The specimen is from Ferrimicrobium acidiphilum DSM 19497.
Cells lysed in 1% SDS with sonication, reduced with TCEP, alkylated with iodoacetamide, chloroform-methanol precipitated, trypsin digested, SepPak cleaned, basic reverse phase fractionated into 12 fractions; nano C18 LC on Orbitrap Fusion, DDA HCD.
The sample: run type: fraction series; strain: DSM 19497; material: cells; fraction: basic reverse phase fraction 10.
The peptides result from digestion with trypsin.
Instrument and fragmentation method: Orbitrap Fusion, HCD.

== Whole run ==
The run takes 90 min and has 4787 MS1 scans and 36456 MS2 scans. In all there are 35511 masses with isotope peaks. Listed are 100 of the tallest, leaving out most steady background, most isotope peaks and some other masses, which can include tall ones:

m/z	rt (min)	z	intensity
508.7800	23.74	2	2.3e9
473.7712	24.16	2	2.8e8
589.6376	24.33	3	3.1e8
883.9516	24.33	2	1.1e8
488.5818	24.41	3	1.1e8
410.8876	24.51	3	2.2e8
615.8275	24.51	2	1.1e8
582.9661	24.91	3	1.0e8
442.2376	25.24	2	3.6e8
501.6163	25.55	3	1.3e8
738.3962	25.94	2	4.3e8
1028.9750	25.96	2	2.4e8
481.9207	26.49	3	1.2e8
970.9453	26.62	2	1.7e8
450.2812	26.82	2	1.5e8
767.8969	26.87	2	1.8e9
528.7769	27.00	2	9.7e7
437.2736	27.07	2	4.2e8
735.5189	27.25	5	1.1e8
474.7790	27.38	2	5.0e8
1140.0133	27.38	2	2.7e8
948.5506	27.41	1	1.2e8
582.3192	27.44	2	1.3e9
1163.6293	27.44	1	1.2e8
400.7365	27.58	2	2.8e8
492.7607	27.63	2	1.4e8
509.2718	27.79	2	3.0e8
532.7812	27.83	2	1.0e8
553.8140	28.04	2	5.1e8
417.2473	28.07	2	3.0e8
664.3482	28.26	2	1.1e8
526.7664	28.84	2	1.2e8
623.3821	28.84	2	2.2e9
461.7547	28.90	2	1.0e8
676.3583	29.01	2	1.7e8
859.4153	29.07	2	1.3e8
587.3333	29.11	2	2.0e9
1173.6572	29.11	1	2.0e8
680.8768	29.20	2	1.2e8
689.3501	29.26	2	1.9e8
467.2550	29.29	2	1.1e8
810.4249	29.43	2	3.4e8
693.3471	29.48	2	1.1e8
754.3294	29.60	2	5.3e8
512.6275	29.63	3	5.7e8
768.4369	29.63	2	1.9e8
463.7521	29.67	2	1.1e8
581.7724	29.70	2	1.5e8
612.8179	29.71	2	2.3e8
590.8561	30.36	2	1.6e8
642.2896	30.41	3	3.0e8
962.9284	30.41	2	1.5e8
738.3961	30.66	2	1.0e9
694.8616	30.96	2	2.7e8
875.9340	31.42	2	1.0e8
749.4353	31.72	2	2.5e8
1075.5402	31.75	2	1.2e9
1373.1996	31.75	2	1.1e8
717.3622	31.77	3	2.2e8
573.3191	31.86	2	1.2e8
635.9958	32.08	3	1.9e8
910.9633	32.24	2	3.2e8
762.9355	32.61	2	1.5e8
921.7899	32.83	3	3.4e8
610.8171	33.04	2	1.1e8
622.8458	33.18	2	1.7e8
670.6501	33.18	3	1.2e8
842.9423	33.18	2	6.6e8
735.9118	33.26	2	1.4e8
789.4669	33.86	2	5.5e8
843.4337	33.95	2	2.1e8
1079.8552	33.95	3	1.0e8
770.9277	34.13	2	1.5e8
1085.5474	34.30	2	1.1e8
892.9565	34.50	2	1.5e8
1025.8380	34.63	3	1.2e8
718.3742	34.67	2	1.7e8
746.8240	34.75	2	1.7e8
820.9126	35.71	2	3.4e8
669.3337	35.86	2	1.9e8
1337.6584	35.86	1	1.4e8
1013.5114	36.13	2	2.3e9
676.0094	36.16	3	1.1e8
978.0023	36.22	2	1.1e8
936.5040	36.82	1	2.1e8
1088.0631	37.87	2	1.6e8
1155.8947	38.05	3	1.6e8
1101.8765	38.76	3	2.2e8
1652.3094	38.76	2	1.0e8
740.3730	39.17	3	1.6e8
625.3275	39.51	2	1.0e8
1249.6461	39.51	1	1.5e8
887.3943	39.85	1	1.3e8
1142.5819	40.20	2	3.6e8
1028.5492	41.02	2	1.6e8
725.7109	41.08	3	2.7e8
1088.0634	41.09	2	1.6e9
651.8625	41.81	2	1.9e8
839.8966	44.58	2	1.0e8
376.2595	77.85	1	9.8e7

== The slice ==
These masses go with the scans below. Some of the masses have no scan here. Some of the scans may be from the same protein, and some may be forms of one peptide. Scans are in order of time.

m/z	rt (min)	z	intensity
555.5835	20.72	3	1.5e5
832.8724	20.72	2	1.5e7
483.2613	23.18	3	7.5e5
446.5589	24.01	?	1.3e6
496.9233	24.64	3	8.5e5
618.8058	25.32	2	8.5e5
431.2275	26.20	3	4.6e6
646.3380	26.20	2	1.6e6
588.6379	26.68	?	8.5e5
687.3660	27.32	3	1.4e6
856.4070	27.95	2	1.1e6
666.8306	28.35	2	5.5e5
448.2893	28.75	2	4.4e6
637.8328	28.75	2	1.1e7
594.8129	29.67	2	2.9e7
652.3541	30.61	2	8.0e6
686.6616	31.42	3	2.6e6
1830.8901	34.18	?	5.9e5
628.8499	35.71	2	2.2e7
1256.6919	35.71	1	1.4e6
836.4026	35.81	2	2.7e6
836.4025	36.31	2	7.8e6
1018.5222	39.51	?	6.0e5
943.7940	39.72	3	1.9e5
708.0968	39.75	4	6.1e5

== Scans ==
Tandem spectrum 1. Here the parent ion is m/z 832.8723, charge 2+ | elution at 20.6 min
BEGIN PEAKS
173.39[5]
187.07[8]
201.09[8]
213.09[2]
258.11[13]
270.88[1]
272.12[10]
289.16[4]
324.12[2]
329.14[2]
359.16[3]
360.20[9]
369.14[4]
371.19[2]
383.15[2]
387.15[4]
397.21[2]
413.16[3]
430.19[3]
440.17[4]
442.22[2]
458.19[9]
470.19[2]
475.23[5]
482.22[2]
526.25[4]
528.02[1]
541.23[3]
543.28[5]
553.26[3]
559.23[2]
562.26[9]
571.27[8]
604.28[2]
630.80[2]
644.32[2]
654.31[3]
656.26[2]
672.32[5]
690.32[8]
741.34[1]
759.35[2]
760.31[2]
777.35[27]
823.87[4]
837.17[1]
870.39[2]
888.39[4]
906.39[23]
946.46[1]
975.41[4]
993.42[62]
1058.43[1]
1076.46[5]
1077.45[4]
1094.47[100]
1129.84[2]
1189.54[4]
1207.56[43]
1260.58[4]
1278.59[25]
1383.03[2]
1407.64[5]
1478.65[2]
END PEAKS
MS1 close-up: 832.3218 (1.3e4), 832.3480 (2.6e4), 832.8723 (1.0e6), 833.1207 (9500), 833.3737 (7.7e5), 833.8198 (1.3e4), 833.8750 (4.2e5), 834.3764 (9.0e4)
Best hit: GEAEALTSESQSDAGGR (confident)
Interpreted peaks: b2 (187.07); internal EA (201.09); b3 (258.11); internal AEA (272.12); y3 (289.16); a4 (359.16); y4 (360.20); b4-H2O (369.14); b4 (387.15); a5 (430.19); b5-H2O (440.17); b5 (458.19); y5 (475.23); a6 (543.28); b6-H2O (553.26); y6 (562.26); b6 (571.27); y12^2 (604.28); y13-H2O^2 (630.80); a7 (644.32); b7-H2O (654.31); b7 (672.32); y7 (690.32); b8-H2O (741.34); b8 (759.35); y8-NH3 (760.31); y8 (777.35); prec-H2O^2 (823.87); b9-H2O (870.39); b9 (888.39); y9 (906.39); y10 (993.42); y11-H2O (1076.46); y11-NH3 (1077.45); y11 (1094.47); y12-H2O (1189.54); y12 (1207.56); y13-H2O (1260.58); y13 (1278.59); y14 (1407.64)

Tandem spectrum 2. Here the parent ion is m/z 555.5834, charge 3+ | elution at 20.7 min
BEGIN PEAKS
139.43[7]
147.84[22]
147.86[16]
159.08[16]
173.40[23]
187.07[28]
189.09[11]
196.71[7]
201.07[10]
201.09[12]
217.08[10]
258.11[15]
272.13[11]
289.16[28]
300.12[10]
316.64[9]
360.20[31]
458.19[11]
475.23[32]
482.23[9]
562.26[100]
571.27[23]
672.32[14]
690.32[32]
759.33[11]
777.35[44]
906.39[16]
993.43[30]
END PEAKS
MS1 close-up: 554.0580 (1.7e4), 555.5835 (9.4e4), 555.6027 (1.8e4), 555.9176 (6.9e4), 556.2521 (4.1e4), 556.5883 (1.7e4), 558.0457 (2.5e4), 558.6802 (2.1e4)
Same neutral mass as scan 1, at another charge and at about the same time. Recurring here: that scan's y3, y4, y5, y6, y7, y8, y9 and y10.
Best hit: GEAEALTSESQSDAGGR (confident)
Interpreted peaks: a2 (159.08); b2 (187.07); internal TS (189.09); internal EA (201.09); b3 (258.11); internal AEA (272.13); y3 (289.16); y4 (360.20); b5 (458.19); y5 (475.23); y6 (562.26); b6 (571.27); b7 (672.32); y7 (690.32); y8-H2O (759.33); y8 (777.35); y9 (906.39); y10 (993.43)

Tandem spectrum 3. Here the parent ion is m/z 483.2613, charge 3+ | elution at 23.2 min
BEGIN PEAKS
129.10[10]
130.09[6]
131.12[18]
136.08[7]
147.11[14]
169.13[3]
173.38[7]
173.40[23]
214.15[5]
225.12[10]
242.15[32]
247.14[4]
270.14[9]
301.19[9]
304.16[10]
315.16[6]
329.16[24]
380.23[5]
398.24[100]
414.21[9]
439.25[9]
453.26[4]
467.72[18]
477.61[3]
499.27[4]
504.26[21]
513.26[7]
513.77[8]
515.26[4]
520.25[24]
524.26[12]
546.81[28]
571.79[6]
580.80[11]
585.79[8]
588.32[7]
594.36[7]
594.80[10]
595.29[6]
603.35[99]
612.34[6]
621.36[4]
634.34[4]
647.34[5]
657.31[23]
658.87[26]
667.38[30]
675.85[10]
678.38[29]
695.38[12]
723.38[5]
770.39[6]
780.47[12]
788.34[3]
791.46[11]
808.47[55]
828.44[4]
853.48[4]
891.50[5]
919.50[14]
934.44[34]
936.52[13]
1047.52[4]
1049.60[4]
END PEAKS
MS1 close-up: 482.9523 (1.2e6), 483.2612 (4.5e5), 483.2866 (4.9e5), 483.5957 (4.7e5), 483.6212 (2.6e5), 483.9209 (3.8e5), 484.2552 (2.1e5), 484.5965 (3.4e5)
Best hit: RSFEHLGPTYIK (confident)
Interpreted peaks: y1-H2O (129.10); y1-NH3 (130.09); Imm-Y (136.08); y1 (147.11); b5^2 (329.16); b7^2 (414.21); b9-H2O^2 (504.26); b9^2 (513.26); b9^2 isotope (513.77); b4 (520.25); b10-H2O^2 (585.79); b10^2 (594.80); y5-H2O (603.35); y5 (621.36); b5 (657.31); y6 (678.38); b6 (770.39); y7 (791.46)
Further peaks fit a co-eluting peptide: LQLGRPSTPVPPGK (3+), giving b2 (242.15); y3 (301.19); y4 (398.24); y6 (594.36); b8 (853.48); b10 (1049.60)

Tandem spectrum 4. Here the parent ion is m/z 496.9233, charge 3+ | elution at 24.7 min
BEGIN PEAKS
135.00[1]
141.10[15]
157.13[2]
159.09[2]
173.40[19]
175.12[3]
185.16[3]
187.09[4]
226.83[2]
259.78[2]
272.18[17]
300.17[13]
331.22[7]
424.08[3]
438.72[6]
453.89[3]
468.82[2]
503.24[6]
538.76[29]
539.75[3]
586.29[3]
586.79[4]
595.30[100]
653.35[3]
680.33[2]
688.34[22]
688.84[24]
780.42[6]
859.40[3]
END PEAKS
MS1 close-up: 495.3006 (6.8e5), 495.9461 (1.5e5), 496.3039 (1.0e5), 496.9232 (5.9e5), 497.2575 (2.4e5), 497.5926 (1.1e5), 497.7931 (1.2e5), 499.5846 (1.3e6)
Best hit: LWLAESTNQDRR (confident)
Interpreted peaks: Imm-W (159.09); y1 (175.12); a2 (272.18); b2 (300.17); y2 (331.22); y7^2 (438.72); y8^2 (503.24); y9^2 (538.76); y10-H2O^2 (586.29); y10-NH3^2 (586.79); y10^2 (595.30); y7-NH3 (859.40)

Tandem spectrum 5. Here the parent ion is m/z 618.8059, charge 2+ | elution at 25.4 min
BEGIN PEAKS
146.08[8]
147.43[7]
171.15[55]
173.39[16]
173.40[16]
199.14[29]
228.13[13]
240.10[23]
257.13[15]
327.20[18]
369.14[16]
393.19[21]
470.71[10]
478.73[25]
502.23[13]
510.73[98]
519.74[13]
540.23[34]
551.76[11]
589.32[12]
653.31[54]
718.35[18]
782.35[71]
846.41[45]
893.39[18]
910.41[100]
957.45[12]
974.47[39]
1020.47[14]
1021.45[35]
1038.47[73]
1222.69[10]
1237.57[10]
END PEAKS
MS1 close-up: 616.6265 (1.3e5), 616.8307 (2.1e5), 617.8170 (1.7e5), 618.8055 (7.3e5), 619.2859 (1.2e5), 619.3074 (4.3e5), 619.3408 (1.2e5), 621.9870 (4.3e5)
Best hit: VVQQELM(ox)W(diox)R (fairly confident)
Interpreted peaks: a2 (171.15); b2 (199.14); internal VQ (228.13); internal QQ (257.13); b3 (327.20); y2 (393.19); y7-H2O^2 (510.73); y7^2 (519.74); y3 (540.23); y4 (653.31); y5 (782.35); y6-CH4SO (846.41); y6-NH3 (893.39); y6 (910.41); y7-CH4SO (974.47); y7-H2O (1020.47); y7-NH3 (1021.45); y7 (1038.47)

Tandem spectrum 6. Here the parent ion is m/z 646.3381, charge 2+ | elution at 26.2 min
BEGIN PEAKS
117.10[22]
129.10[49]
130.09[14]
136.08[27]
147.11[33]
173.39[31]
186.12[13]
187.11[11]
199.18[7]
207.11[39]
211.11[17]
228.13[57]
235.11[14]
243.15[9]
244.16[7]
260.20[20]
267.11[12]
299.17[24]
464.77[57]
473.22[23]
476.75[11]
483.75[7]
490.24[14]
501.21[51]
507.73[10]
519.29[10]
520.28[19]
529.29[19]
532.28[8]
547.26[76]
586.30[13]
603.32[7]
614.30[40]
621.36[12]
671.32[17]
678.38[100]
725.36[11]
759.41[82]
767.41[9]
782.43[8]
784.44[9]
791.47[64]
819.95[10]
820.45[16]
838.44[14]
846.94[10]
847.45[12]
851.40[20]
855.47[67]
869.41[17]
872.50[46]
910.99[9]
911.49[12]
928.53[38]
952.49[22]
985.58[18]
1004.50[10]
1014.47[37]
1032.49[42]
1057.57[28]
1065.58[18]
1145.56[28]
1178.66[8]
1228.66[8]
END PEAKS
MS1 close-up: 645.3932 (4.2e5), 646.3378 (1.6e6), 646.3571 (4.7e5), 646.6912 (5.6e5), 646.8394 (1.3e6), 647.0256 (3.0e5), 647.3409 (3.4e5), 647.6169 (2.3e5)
Against scan 3, the neutral mass is about 156.10 Da lighter. The peaks in common include scan 3's y1, y5, y6 and y7. Moved by the same mass: that scan's b5 to 501.21 (b4 here), b6 to 614.30 (b5 here).
Best hit: SFEHLGPTYIK (confident)
Interpreted peaks: y1-H2O (129.10); y1-NH3 (130.09); Imm-Y (136.08); y1 (147.11); a2 (207.11); b2 (235.11); y2 (260.20); internal EH (267.11); y8^2 (464.77); a4 (473.22); b4 (501.21); b9-H2O^2 (507.73); y9-H2O^2 (520.28); y9^2 (529.29); a5 (586.30); b5 (614.30); y5 (621.36); b6 (671.32); y6 (678.38); y7 (791.47); b8-H2O (851.40); b8 (869.41); y8 (928.53); b9-H2O (1014.47); b9 (1032.49); y9 (1057.57); b10 (1145.56)

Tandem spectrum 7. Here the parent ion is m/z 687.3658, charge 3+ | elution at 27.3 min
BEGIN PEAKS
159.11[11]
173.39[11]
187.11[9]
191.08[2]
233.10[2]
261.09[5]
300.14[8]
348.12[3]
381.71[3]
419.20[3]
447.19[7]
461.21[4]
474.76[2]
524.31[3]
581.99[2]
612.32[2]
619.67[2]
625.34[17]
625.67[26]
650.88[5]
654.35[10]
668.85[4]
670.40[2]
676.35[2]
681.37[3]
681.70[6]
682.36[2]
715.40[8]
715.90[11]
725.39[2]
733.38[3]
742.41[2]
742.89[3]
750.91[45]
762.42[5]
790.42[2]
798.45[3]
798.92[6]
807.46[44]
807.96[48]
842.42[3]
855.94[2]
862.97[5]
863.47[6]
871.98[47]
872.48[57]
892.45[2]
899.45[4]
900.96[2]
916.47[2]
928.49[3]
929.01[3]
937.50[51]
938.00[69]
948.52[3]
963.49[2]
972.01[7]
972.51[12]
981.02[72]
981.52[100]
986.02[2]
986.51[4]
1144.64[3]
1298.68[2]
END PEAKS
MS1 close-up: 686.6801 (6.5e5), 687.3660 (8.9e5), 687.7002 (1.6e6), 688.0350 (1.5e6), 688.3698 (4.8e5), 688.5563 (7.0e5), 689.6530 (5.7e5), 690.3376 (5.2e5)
Best hit: VSMEIAERPVSVHTYTIK (confident)
Interpreted peaks: a2 (159.11); b2 (187.11); internal ME-CO (233.10); internal ME (261.09); b3-H2O (300.14); internal SME (348.12); y6^2 (381.71); a4 (419.20); b4 (447.19); internal SMEI (461.21); y8^2 (474.76); y4 (524.31); y16^3 (625.34); y16^3 isotope (625.67); y11^2 (650.88); y17^3 (654.35); prec-H2O^3 (681.37); prec-NH3^3 (681.70); y12^2 (715.40); y12^2 isotope (715.90); y13-NH3^2 (742.41); y13^2 (750.91); y6 (762.42); y14-H2O^2 (798.45); y14^2 (807.46); y14^2 isotope (807.96); y15-H2O^2 (862.97); y15-H2O^2 isotope (863.47); y15^2 (871.98); y15^2 isotope (872.48); b16-NH3^2 (892.45); b16^2 (900.96); y16-H2O^2 (928.49); y16^2 (937.50); y16^2 isotope (938.00); y8 (948.52); y17-H2O^2 (972.01); y17-NH3^2 (972.51); y17^2 (981.02); y17^2 isotope (981.52); y10 (1144.64); b12 (1298.68)

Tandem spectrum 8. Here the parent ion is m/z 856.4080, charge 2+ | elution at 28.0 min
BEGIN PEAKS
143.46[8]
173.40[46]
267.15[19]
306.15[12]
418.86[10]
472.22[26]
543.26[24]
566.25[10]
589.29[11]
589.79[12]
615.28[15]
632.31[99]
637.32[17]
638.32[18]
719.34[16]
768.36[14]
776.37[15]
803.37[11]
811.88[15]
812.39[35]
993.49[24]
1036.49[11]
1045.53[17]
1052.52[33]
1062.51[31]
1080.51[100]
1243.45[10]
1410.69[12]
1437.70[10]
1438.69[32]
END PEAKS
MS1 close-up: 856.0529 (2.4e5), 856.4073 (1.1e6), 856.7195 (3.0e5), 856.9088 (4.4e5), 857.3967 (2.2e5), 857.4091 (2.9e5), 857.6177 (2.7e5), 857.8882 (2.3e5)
Best hit: FFEGRPSATSPPYNAA (fairly confident)
Interpreted peaks: a2 (267.15); internal PPYN (472.22); internal PPYNA (543.26); b11^2 (589.29); b11^2 isotope (589.79); y6-NH3 (615.28); y6 (632.31); b5 (637.32); y7 (719.34); b14^2 (776.37); b7-H2O (803.37); b15^2 (811.88); b9 (993.49); a10 (1052.52); b10-H2O (1062.51); b10 (1080.51); b13 (1437.70)

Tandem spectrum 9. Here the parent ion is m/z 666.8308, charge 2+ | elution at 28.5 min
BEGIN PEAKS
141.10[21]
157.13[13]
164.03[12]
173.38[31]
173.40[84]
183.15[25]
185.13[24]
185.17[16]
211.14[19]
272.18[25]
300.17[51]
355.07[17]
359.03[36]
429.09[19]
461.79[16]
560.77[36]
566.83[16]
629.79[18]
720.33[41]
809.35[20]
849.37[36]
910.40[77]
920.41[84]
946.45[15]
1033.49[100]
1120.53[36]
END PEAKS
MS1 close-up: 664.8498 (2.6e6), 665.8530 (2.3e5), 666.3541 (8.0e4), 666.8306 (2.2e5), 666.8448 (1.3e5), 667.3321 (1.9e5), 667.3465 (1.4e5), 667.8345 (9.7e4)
Best hit: LWLAESTNQDR (fairly confident)
Interpreted peaks: a2 (272.18); b2 (300.17); y6 (720.33); y7 (849.37); y8 (920.41); y9 (1033.49)

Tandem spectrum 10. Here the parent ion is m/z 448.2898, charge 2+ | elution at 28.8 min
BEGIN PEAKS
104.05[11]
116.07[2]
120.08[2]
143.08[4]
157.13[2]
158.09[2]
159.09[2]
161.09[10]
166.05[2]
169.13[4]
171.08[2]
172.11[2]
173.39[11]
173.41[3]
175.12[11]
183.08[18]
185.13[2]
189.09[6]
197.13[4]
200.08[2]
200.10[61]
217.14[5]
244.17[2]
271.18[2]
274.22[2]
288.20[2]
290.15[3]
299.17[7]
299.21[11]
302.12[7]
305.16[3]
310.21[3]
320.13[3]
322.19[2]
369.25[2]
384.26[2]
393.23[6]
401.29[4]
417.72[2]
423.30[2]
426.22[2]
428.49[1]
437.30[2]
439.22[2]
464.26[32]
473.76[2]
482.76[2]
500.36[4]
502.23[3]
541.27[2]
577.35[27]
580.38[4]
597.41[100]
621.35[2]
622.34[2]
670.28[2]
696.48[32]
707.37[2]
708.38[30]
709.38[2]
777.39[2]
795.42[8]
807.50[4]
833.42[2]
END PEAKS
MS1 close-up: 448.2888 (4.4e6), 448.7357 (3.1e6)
Best hit: AQVPVLLR (confident)
Interpreted peaks: y1-NH3 (158.09); internal VP-CO (169.13); a2 (172.11); y1 (175.12); b2-NH3 (183.08); internal VP (197.13); b2 (200.10); a3 (271.18); y2 (288.20); b3 (299.17); y5^2 (299.21); internal PVL (310.21); y3-NH3 (384.26); y3 (401.29); internal PVLL (423.30); y4 (500.36); y5-NH3 (580.38); y5 (597.41); y6 (696.48)
Further peaks fit a co-eluting peptide: TSMIAAFR (2+), giving b2 (189.09); b3 (320.13); y2 (322.19); y3 (393.23); y4 (464.26); y5 (577.35); y6 (708.38); y7 (795.42)

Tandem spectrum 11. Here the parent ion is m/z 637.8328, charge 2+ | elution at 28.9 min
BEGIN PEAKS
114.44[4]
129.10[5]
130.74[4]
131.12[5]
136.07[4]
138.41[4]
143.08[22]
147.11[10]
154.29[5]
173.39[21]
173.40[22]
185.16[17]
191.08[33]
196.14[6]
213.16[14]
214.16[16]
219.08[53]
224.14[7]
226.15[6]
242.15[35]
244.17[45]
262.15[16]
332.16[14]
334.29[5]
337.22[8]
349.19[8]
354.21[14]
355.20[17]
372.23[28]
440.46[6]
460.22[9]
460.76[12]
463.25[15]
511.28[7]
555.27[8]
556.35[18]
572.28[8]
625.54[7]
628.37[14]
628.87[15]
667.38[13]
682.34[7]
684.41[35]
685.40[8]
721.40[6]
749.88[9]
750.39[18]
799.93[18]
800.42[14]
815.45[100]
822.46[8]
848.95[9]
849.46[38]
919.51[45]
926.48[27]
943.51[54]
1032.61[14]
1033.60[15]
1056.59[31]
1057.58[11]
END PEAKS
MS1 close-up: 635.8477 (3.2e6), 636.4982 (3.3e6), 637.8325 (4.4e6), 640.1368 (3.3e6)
Best hit: SMLQMQAIQPK (confident)
Interpreted peaks: y1-H2O (129.10); y1 (147.11); a2 (191.08); internal LQ-CO (214.16); b2 (219.08); y2-H2O (226.15); internal LQ (242.15); y2 (244.17); b3 (332.16); y3-H2O (354.21); y3-NH3 (355.20); y3 (372.23); b4 (460.22); y5 (556.35); y6-NH3 (667.38); y6 (684.41); y7 (815.45); y8-NH3 (926.48); y8 (943.51); y9 (1056.59)

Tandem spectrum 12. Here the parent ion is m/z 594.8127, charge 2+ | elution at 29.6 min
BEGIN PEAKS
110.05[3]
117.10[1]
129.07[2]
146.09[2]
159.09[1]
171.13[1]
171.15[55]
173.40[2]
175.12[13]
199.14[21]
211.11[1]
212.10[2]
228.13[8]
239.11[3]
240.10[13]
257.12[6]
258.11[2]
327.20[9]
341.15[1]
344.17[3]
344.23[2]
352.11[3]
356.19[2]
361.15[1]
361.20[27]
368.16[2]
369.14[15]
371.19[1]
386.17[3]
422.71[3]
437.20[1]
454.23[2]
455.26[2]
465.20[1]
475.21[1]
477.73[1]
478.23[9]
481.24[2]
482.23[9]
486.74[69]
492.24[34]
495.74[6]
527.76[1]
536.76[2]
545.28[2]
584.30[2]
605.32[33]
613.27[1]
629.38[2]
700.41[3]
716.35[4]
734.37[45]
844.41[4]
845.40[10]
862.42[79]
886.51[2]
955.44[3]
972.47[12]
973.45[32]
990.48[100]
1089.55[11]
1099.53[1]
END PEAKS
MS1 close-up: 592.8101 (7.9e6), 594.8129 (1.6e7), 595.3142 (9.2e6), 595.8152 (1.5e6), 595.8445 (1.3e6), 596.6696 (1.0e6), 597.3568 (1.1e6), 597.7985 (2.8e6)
Against scan 5, this peptide measures about 47.99 Da lighter. The peaks in common include scan 5's b2 and b3. Shifted by that mass: scan 5's y3 to 492.24, y4 to 605.32, y5 to 734.37, y6 to 862.42, y7 to 990.48.
Best hit: VVQQELMWR (confident)
Interpreted peaks: Imm-W (159.09); a2 (171.15); y1 (175.12); b2 (199.14); internal VQ (228.13); internal QE-H2O (240.10); internal QQ (257.12); internal QE (258.11); b3 (327.20); y2-NH3 (344.17); internal VQQ (356.19); y2 (361.20); internal QQE-H2O (368.16); internal QEL (371.19); internal QQE (386.17); y6-H2O^2 (422.71); b4 (455.26); y3-NH3 (475.21); y7-H2O^2 (486.74); y3 (492.24); y7^2 (495.74); y8-NH3^2 (536.76); y8^2 (545.28); b5 (584.30); y4 (605.32); y5-H2O (716.35); y5 (734.37); y6-H2O (844.41); y6-NH3 (845.40); y6 (862.42); y7-H2O (972.47); y7-NH3 (973.45); y7 (990.48); y8 (1089.55)

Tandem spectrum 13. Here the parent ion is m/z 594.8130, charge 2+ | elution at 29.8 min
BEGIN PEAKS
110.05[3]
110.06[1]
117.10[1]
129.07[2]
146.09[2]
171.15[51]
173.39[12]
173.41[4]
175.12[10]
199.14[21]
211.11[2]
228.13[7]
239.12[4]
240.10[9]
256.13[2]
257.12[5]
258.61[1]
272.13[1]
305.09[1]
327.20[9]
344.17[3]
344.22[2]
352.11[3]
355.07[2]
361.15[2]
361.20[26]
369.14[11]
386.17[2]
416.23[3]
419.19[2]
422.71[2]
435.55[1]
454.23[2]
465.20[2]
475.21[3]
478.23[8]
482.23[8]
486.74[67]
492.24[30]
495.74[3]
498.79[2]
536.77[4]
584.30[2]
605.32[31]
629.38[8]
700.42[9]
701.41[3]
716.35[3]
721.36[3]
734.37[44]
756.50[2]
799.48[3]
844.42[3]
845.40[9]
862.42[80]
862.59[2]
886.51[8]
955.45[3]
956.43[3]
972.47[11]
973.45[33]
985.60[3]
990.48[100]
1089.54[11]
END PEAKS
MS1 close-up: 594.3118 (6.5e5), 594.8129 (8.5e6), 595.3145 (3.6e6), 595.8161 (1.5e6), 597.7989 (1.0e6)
Same precursor as scan 12 and at about the same time. Shared peaks include that scan's y2, y3, y4, y5, y6, y7, y7^2 and y8.
Best hit: VVQQELMWR (confident)
Interpreted peaks: a2 (171.15); y1 (175.12); b2 (199.14); internal VQ (228.13); internal QQ (257.12); b3 (327.20); y2-NH3 (344.17); y2 (361.20); internal QQE (386.17); y6-H2O^2 (422.71); y3-NH3 (475.21); y7-H2O^2 (486.74); y3 (492.24); y7^2 (495.74); y8-NH3^2 (536.77); b5 (584.30); y4 (605.32); y5-H2O (716.35); y5 (734.37); y6-H2O (844.42); y6-NH3 (845.40); y6 (862.42); y7-H2O (972.47); y7-NH3 (973.45); y7 (990.48); y8 (1089.54)

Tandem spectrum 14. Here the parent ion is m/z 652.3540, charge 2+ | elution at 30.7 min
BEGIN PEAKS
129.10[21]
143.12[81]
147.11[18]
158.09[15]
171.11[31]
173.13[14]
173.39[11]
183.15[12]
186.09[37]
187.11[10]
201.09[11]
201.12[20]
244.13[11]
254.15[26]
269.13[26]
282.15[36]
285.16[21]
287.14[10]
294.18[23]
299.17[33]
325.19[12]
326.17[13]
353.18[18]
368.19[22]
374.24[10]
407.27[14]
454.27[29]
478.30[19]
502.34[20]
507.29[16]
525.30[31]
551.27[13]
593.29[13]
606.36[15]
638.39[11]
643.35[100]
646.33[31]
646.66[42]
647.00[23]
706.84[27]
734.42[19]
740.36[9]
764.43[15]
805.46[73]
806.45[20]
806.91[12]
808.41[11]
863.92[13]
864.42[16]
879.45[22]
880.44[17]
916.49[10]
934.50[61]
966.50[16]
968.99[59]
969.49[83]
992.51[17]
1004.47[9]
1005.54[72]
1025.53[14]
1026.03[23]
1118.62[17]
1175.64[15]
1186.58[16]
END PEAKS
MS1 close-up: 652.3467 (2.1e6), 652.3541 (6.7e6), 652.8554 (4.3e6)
Best hit: QGLAEAQQALFK (confident)
Interpreted peaks: y1-H2O (129.10); y1 (147.11); a2 (158.09); b2 (186.09); internal AE (201.09); b3-NH3 (282.15); y2 (294.18); b3 (299.17); b4-NH3 (353.18); y3 (407.27); y4 (478.30); y5 (606.36); prec-H2O^2 (643.35); y6 (734.42); y7 (805.46); y8-H2O (916.49); y8 (934.50); b10-H2O (992.51); y9 (1005.54); y10 (1118.62); y11 (1175.64)
Further peaks fit a co-eluting peptide: AVNATVLPLDKAPEGYSDFDKGVAK (4+), giving b2 (171.11); b3 (285.16); y4 (374.24); y5 (502.34); y7 (764.43); y9 (966.50); y11 (1186.58)

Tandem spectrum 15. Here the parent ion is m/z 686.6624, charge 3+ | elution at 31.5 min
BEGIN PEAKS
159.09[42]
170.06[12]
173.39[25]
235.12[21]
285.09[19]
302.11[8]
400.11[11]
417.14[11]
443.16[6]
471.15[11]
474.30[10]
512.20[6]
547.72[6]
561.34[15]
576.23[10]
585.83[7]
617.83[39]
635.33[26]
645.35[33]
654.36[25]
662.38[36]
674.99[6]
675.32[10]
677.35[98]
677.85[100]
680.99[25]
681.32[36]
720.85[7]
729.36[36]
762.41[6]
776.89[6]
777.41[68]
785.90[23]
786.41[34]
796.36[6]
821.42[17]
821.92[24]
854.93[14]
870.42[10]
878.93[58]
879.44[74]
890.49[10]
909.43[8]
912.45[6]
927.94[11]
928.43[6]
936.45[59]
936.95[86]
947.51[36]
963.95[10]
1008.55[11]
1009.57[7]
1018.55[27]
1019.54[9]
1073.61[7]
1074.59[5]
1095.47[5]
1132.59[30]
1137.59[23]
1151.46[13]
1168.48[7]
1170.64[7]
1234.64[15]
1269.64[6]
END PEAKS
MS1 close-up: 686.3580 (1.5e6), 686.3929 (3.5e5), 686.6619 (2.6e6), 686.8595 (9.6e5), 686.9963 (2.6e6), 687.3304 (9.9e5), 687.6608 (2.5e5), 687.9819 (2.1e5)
Best hit: WDDALGMHNAGIDTSTVVR (confident)
Interpreted peaks: Imm-W (159.09); b2 (302.11); b3 (417.14); y4 (474.30); b9-NH3^2 (512.20); b10-NH3^2 (547.72); y5 (561.34); b11-NH3^2 (576.23); y12^2 (635.33); y6-NH3 (645.35); y6 (662.38); prec-NH3^3 (680.99); prec-NH3^3 isotope (681.32); y14-NH3^2 (720.85); y14^2 (729.36); y15-H2O^2 (776.89); y7 (777.41); y15^2 (785.90); y15^2 isotope (786.41); y16^2 (821.42); y16^2 isotope (821.92); y17-NH3^2 (870.42); y17^2 (878.93); y17^2 isotope (879.44); y8 (890.49); y18-NH3^2 (927.94); y18^2 (936.45); y18^2 isotope (936.95); y9 (947.51); y10 (1018.55); y11 (1132.59); b11-NH3 (1151.46); b11 (1168.48); y12 (1269.64)

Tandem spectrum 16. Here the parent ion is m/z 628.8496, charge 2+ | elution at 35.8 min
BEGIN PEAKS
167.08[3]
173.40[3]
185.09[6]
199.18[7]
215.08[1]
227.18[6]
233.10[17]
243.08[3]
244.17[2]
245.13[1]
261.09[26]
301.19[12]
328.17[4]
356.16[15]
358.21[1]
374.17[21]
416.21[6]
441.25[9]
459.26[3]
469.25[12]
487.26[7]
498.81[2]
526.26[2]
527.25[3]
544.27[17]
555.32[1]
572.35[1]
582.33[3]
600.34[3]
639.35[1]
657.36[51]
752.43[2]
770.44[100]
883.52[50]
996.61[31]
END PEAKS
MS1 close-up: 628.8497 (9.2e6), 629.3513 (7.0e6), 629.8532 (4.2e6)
Best hit: EMLILLQDGPK (confident)
Interpreted peaks: internal LI-CO (199.18); internal LI (227.18); a2 (233.10); b2-H2O (243.08); y2 (244.17); internal ML (245.13); b2 (261.09); y3 (301.19); b3-H2O (356.16); internal MLI (358.21); b3 (374.17); y4 (416.21); a4 (459.26); b4-H2O (469.25); b4 (487.26); y9^2 (498.81); y5-H2O (526.26); y5-NH3 (527.25); y5 (544.27); y10-H2O^2 (555.32); a5 (572.35); b5-H2O (582.33); b5 (600.34); y6-H2O (639.35); y6 (657.36); y7-H2O (752.43); y7 (770.44); y8 (883.52); y9 (996.61)

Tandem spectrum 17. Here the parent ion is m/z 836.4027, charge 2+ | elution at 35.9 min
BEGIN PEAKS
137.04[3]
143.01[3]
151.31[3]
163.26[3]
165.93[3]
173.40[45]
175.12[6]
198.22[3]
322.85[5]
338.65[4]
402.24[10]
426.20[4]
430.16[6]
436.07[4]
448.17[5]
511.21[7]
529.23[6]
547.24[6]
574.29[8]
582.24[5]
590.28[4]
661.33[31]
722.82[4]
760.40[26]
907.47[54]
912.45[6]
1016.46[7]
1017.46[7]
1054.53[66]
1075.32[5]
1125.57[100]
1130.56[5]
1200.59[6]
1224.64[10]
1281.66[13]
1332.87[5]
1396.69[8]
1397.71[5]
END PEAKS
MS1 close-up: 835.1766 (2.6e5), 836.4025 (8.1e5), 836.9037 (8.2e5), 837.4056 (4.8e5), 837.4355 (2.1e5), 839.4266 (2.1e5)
Best hit: SSTN(deam)GVAFFVSGDNLR (confident)
Interpreted peaks: y1 (175.12); y3 (402.24); b5-H2O (430.16); b5 (448.17); b6-H2O (529.23); b6 (547.24); y5 (574.29); y6 (661.33); y7 (760.40); y8 (907.47); y9 (1054.53); y10 (1125.57); y11 (1224.64); y12 (1281.66); y13 (1396.69)

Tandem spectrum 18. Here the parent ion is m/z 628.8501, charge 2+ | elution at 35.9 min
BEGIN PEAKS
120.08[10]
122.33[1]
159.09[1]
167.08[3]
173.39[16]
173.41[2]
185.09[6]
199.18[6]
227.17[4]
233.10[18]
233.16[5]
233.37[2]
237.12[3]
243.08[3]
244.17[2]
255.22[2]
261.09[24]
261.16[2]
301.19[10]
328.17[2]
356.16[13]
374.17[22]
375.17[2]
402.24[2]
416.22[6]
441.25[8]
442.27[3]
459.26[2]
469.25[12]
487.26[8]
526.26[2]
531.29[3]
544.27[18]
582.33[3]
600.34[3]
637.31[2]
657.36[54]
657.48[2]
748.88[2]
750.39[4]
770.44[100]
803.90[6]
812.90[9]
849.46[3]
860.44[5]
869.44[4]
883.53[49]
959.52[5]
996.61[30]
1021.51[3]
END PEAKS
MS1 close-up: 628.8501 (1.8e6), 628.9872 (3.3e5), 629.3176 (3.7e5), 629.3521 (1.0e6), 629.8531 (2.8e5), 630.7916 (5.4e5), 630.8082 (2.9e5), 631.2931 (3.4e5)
The same precursor as scan 16 and at about the same time. The peaks in common include that scan's y2, y3, y4, y5, y6, y7, y8 and y9.
Best hit: EMLILLQDGPK (confident)
Interpreted peaks: internal LI-CO (199.18); internal LI (227.17); a2 (233.10); b2-H2O (243.08); y2 (244.17); b2 (261.09); y3 (301.19); b3-H2O (356.16); b3 (374.17); y4 (416.22); y8^2 (442.27); a4 (459.26); b4-H2O (469.25); b4 (487.26); y5-H2O (526.26); y5 (544.27); b5-H2O (582.33); b5 (600.34); y6 (657.36); y7 (770.44); y8 (883.53); y9 (996.61)

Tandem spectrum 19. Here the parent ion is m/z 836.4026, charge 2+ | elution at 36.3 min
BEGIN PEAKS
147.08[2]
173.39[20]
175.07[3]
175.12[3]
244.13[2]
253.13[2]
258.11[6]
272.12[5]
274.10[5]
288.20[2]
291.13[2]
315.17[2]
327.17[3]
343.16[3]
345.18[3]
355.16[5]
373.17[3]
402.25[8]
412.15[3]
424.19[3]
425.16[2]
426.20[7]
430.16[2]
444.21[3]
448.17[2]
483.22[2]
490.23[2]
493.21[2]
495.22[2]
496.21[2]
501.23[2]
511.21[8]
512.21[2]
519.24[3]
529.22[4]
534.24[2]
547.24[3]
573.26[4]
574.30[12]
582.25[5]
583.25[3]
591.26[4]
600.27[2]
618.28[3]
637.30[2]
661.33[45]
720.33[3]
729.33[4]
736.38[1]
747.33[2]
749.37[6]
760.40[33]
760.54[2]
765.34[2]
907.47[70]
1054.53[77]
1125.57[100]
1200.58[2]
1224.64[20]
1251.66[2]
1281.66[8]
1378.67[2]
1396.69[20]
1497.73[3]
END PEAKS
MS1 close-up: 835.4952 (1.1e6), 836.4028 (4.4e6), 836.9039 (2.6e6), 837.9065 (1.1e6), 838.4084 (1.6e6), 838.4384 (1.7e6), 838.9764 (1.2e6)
Same precursor as scan 17 and at about the same time. Shared peaks include that scan's y6, y7, y8, y9, y10, y11, y12 and y13.
Best hit: SSTN(deam)GVAFFVSGDNLR (confident)
Interpreted peaks: a2 (147.08); b2 (175.07); y1 (175.12); internal VSG (244.13); b3-H2O (258.11); internal N(deam)GV (272.12); internal TN(deam)G (274.10); y2 (288.20); internal DNL (343.16); internal TN(deam)GV (373.17); y3 (402.25); b5-H2O (430.16); b5 (448.17); a6 (519.24); b6-H2O (529.22); b6 (547.24); y5 (574.30); b7-H2O (600.27); b7 (618.28); y6 (661.33); b8-H2O (747.33); y14^2 (749.37); y7 (760.40); b8 (765.34); y8 (907.47); y9 (1054.53); y10 (1125.57); y11 (1224.64); y12 (1281.66); y13-H2O (1378.67); y13 (1396.69); y14 (1497.73)

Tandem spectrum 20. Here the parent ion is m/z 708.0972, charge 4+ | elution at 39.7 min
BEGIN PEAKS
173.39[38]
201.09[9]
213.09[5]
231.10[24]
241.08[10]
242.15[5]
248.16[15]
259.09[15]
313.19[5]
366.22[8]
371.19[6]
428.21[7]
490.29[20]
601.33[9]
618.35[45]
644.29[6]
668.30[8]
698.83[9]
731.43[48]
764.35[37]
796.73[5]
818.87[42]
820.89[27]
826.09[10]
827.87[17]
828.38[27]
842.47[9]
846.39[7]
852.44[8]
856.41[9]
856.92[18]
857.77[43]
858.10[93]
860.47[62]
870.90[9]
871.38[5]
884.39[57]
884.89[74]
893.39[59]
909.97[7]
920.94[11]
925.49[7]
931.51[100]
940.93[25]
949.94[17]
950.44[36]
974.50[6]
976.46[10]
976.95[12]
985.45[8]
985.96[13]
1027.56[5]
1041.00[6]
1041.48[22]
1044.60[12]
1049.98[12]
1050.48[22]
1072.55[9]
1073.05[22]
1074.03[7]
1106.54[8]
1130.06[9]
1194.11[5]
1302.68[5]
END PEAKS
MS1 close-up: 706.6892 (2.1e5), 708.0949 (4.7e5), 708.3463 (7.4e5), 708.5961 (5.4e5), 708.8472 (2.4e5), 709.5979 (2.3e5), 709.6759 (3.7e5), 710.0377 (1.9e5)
Best hit: EEPSKDPTQMRPEEMIAEIQELTK (confident)
Interpreted peaks: internal AE (201.09); internal DP (213.09); a2 (231.10); b2-H2O (241.08); internal IQ (242.15); y2 (248.16); b2 (259.09); internal PSK (313.19); y6^2 (366.22); internal EIQ (371.19); internal PSKD (428.21); y4 (490.29); y5-NH3 (601.33); y5 (618.35); b6-H2O (668.30); b12^2 (698.83); y6 (731.43); b14-H2O^2 (818.87); b14^2 (827.87); b14^2 isotope (828.38); y7-H2O (842.47); y22^3 (857.77); y22^3 isotope (858.10); y7 (860.47); b8 (884.39); b15-NH3^2 (884.89); b15^2 (893.39); y8 (931.51); b16-H2O^2 (940.93); b16^2 (949.94); b16^2 isotope (950.44); b17-H2O^2 (976.46); b17-NH3^2 (976.95); b17^2 (985.45); b17^2 isotope (985.96); y9-NH3 (1027.56); y9 (1044.60); b18^2 (1049.98); b18^2 isotope (1050.48); y18^2 (1072.55); y18^2 isotope (1073.05); y19^2 (1130.06); y20^2 (1194.11)

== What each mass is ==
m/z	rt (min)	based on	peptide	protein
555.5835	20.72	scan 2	GEAEALTSESQSDAGGR	yqjI
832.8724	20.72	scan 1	GEAEALTSESQSDAGGR	yqjI
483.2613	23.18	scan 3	RSFEHLGPTYIK	ubiB1
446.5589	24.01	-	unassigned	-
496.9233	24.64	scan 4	LWLAESTNQDRR	NAD-dependent malic enzyme (A0A0D8FVD9)
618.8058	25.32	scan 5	VVQQELM(ox)W(diox)R	yidC
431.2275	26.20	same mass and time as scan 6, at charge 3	SFEHLGPTYIK	ubiB1
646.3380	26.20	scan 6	SFEHLGPTYIK	ubiB1
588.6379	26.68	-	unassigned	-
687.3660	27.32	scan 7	VSMEIAERPVSVHTYTIK	NAD-dependent malic enzyme (A0A0D8FVD9)
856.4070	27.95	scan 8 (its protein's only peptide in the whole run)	FFEGRPSATSPPYNAA	kdpC1 (rests on one peptide)
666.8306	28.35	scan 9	LWLAESTNQDR	NAD-dependent malic enzyme (A0A0D8FVD9)
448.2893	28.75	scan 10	AQVPVLLR	ubiB1
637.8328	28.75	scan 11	SMLQMQAIQPK	yidC
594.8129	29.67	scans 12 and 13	VVQQELMWR	yidC
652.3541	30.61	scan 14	QGLAEAQQALFK	yidC
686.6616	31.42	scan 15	WDDALGMHNAGIDTSTVVR	ubiB1
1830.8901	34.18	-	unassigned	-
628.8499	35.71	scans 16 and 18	EMLILLQDGPK	yqjI
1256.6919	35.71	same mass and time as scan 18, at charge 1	EMLILLQDGPK	yqjI
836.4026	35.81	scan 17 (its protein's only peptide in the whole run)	SSTN(deam)GVAFFVSGDNLR	asd (rests on one peptide)
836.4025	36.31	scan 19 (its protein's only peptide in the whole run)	SSTN(deam)GVAFFVSGDNLR	asd (rests on one peptide)
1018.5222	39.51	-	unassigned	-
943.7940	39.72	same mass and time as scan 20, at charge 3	EEPSKDPTQMRPEEMIAEIQELTK	ubiB1
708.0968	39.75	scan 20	EEPSKDPTQMRPEEMIAEIQELTK	ubiB1

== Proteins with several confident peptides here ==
- Scans 1, 2, 16 and 18: 2 peptides of Transcriptional regulator YqjI (yqjI, A0A0D8FT50). These scans cover residues 56-66 and 122-138 of its 192 residues.
- Scans 3, 6, 10, 15 and 20: 5 peptides of ABC1 atypical kinase-like domain-containing protein (ubiB1, A0A0D8FSK2). These scans cover residues 53-60, 106-117, 298-316 and 409-432 of its 542 residues.
- Scans 4, 7 and 9: 3 peptides of NAD-dependent malic enzyme (FEAC_09470, A0A0D8FVD9). These scans cover residues 120-137 and 309-320 of its 468 residues.
- Scans 5, 11, 12, 13 and 14: 3 peptides of Membrane protein insertase YidC (yidC, A0A0D8FU09). These scans cover residues 54-64, 77-88 and 242-250 of its 330 residues.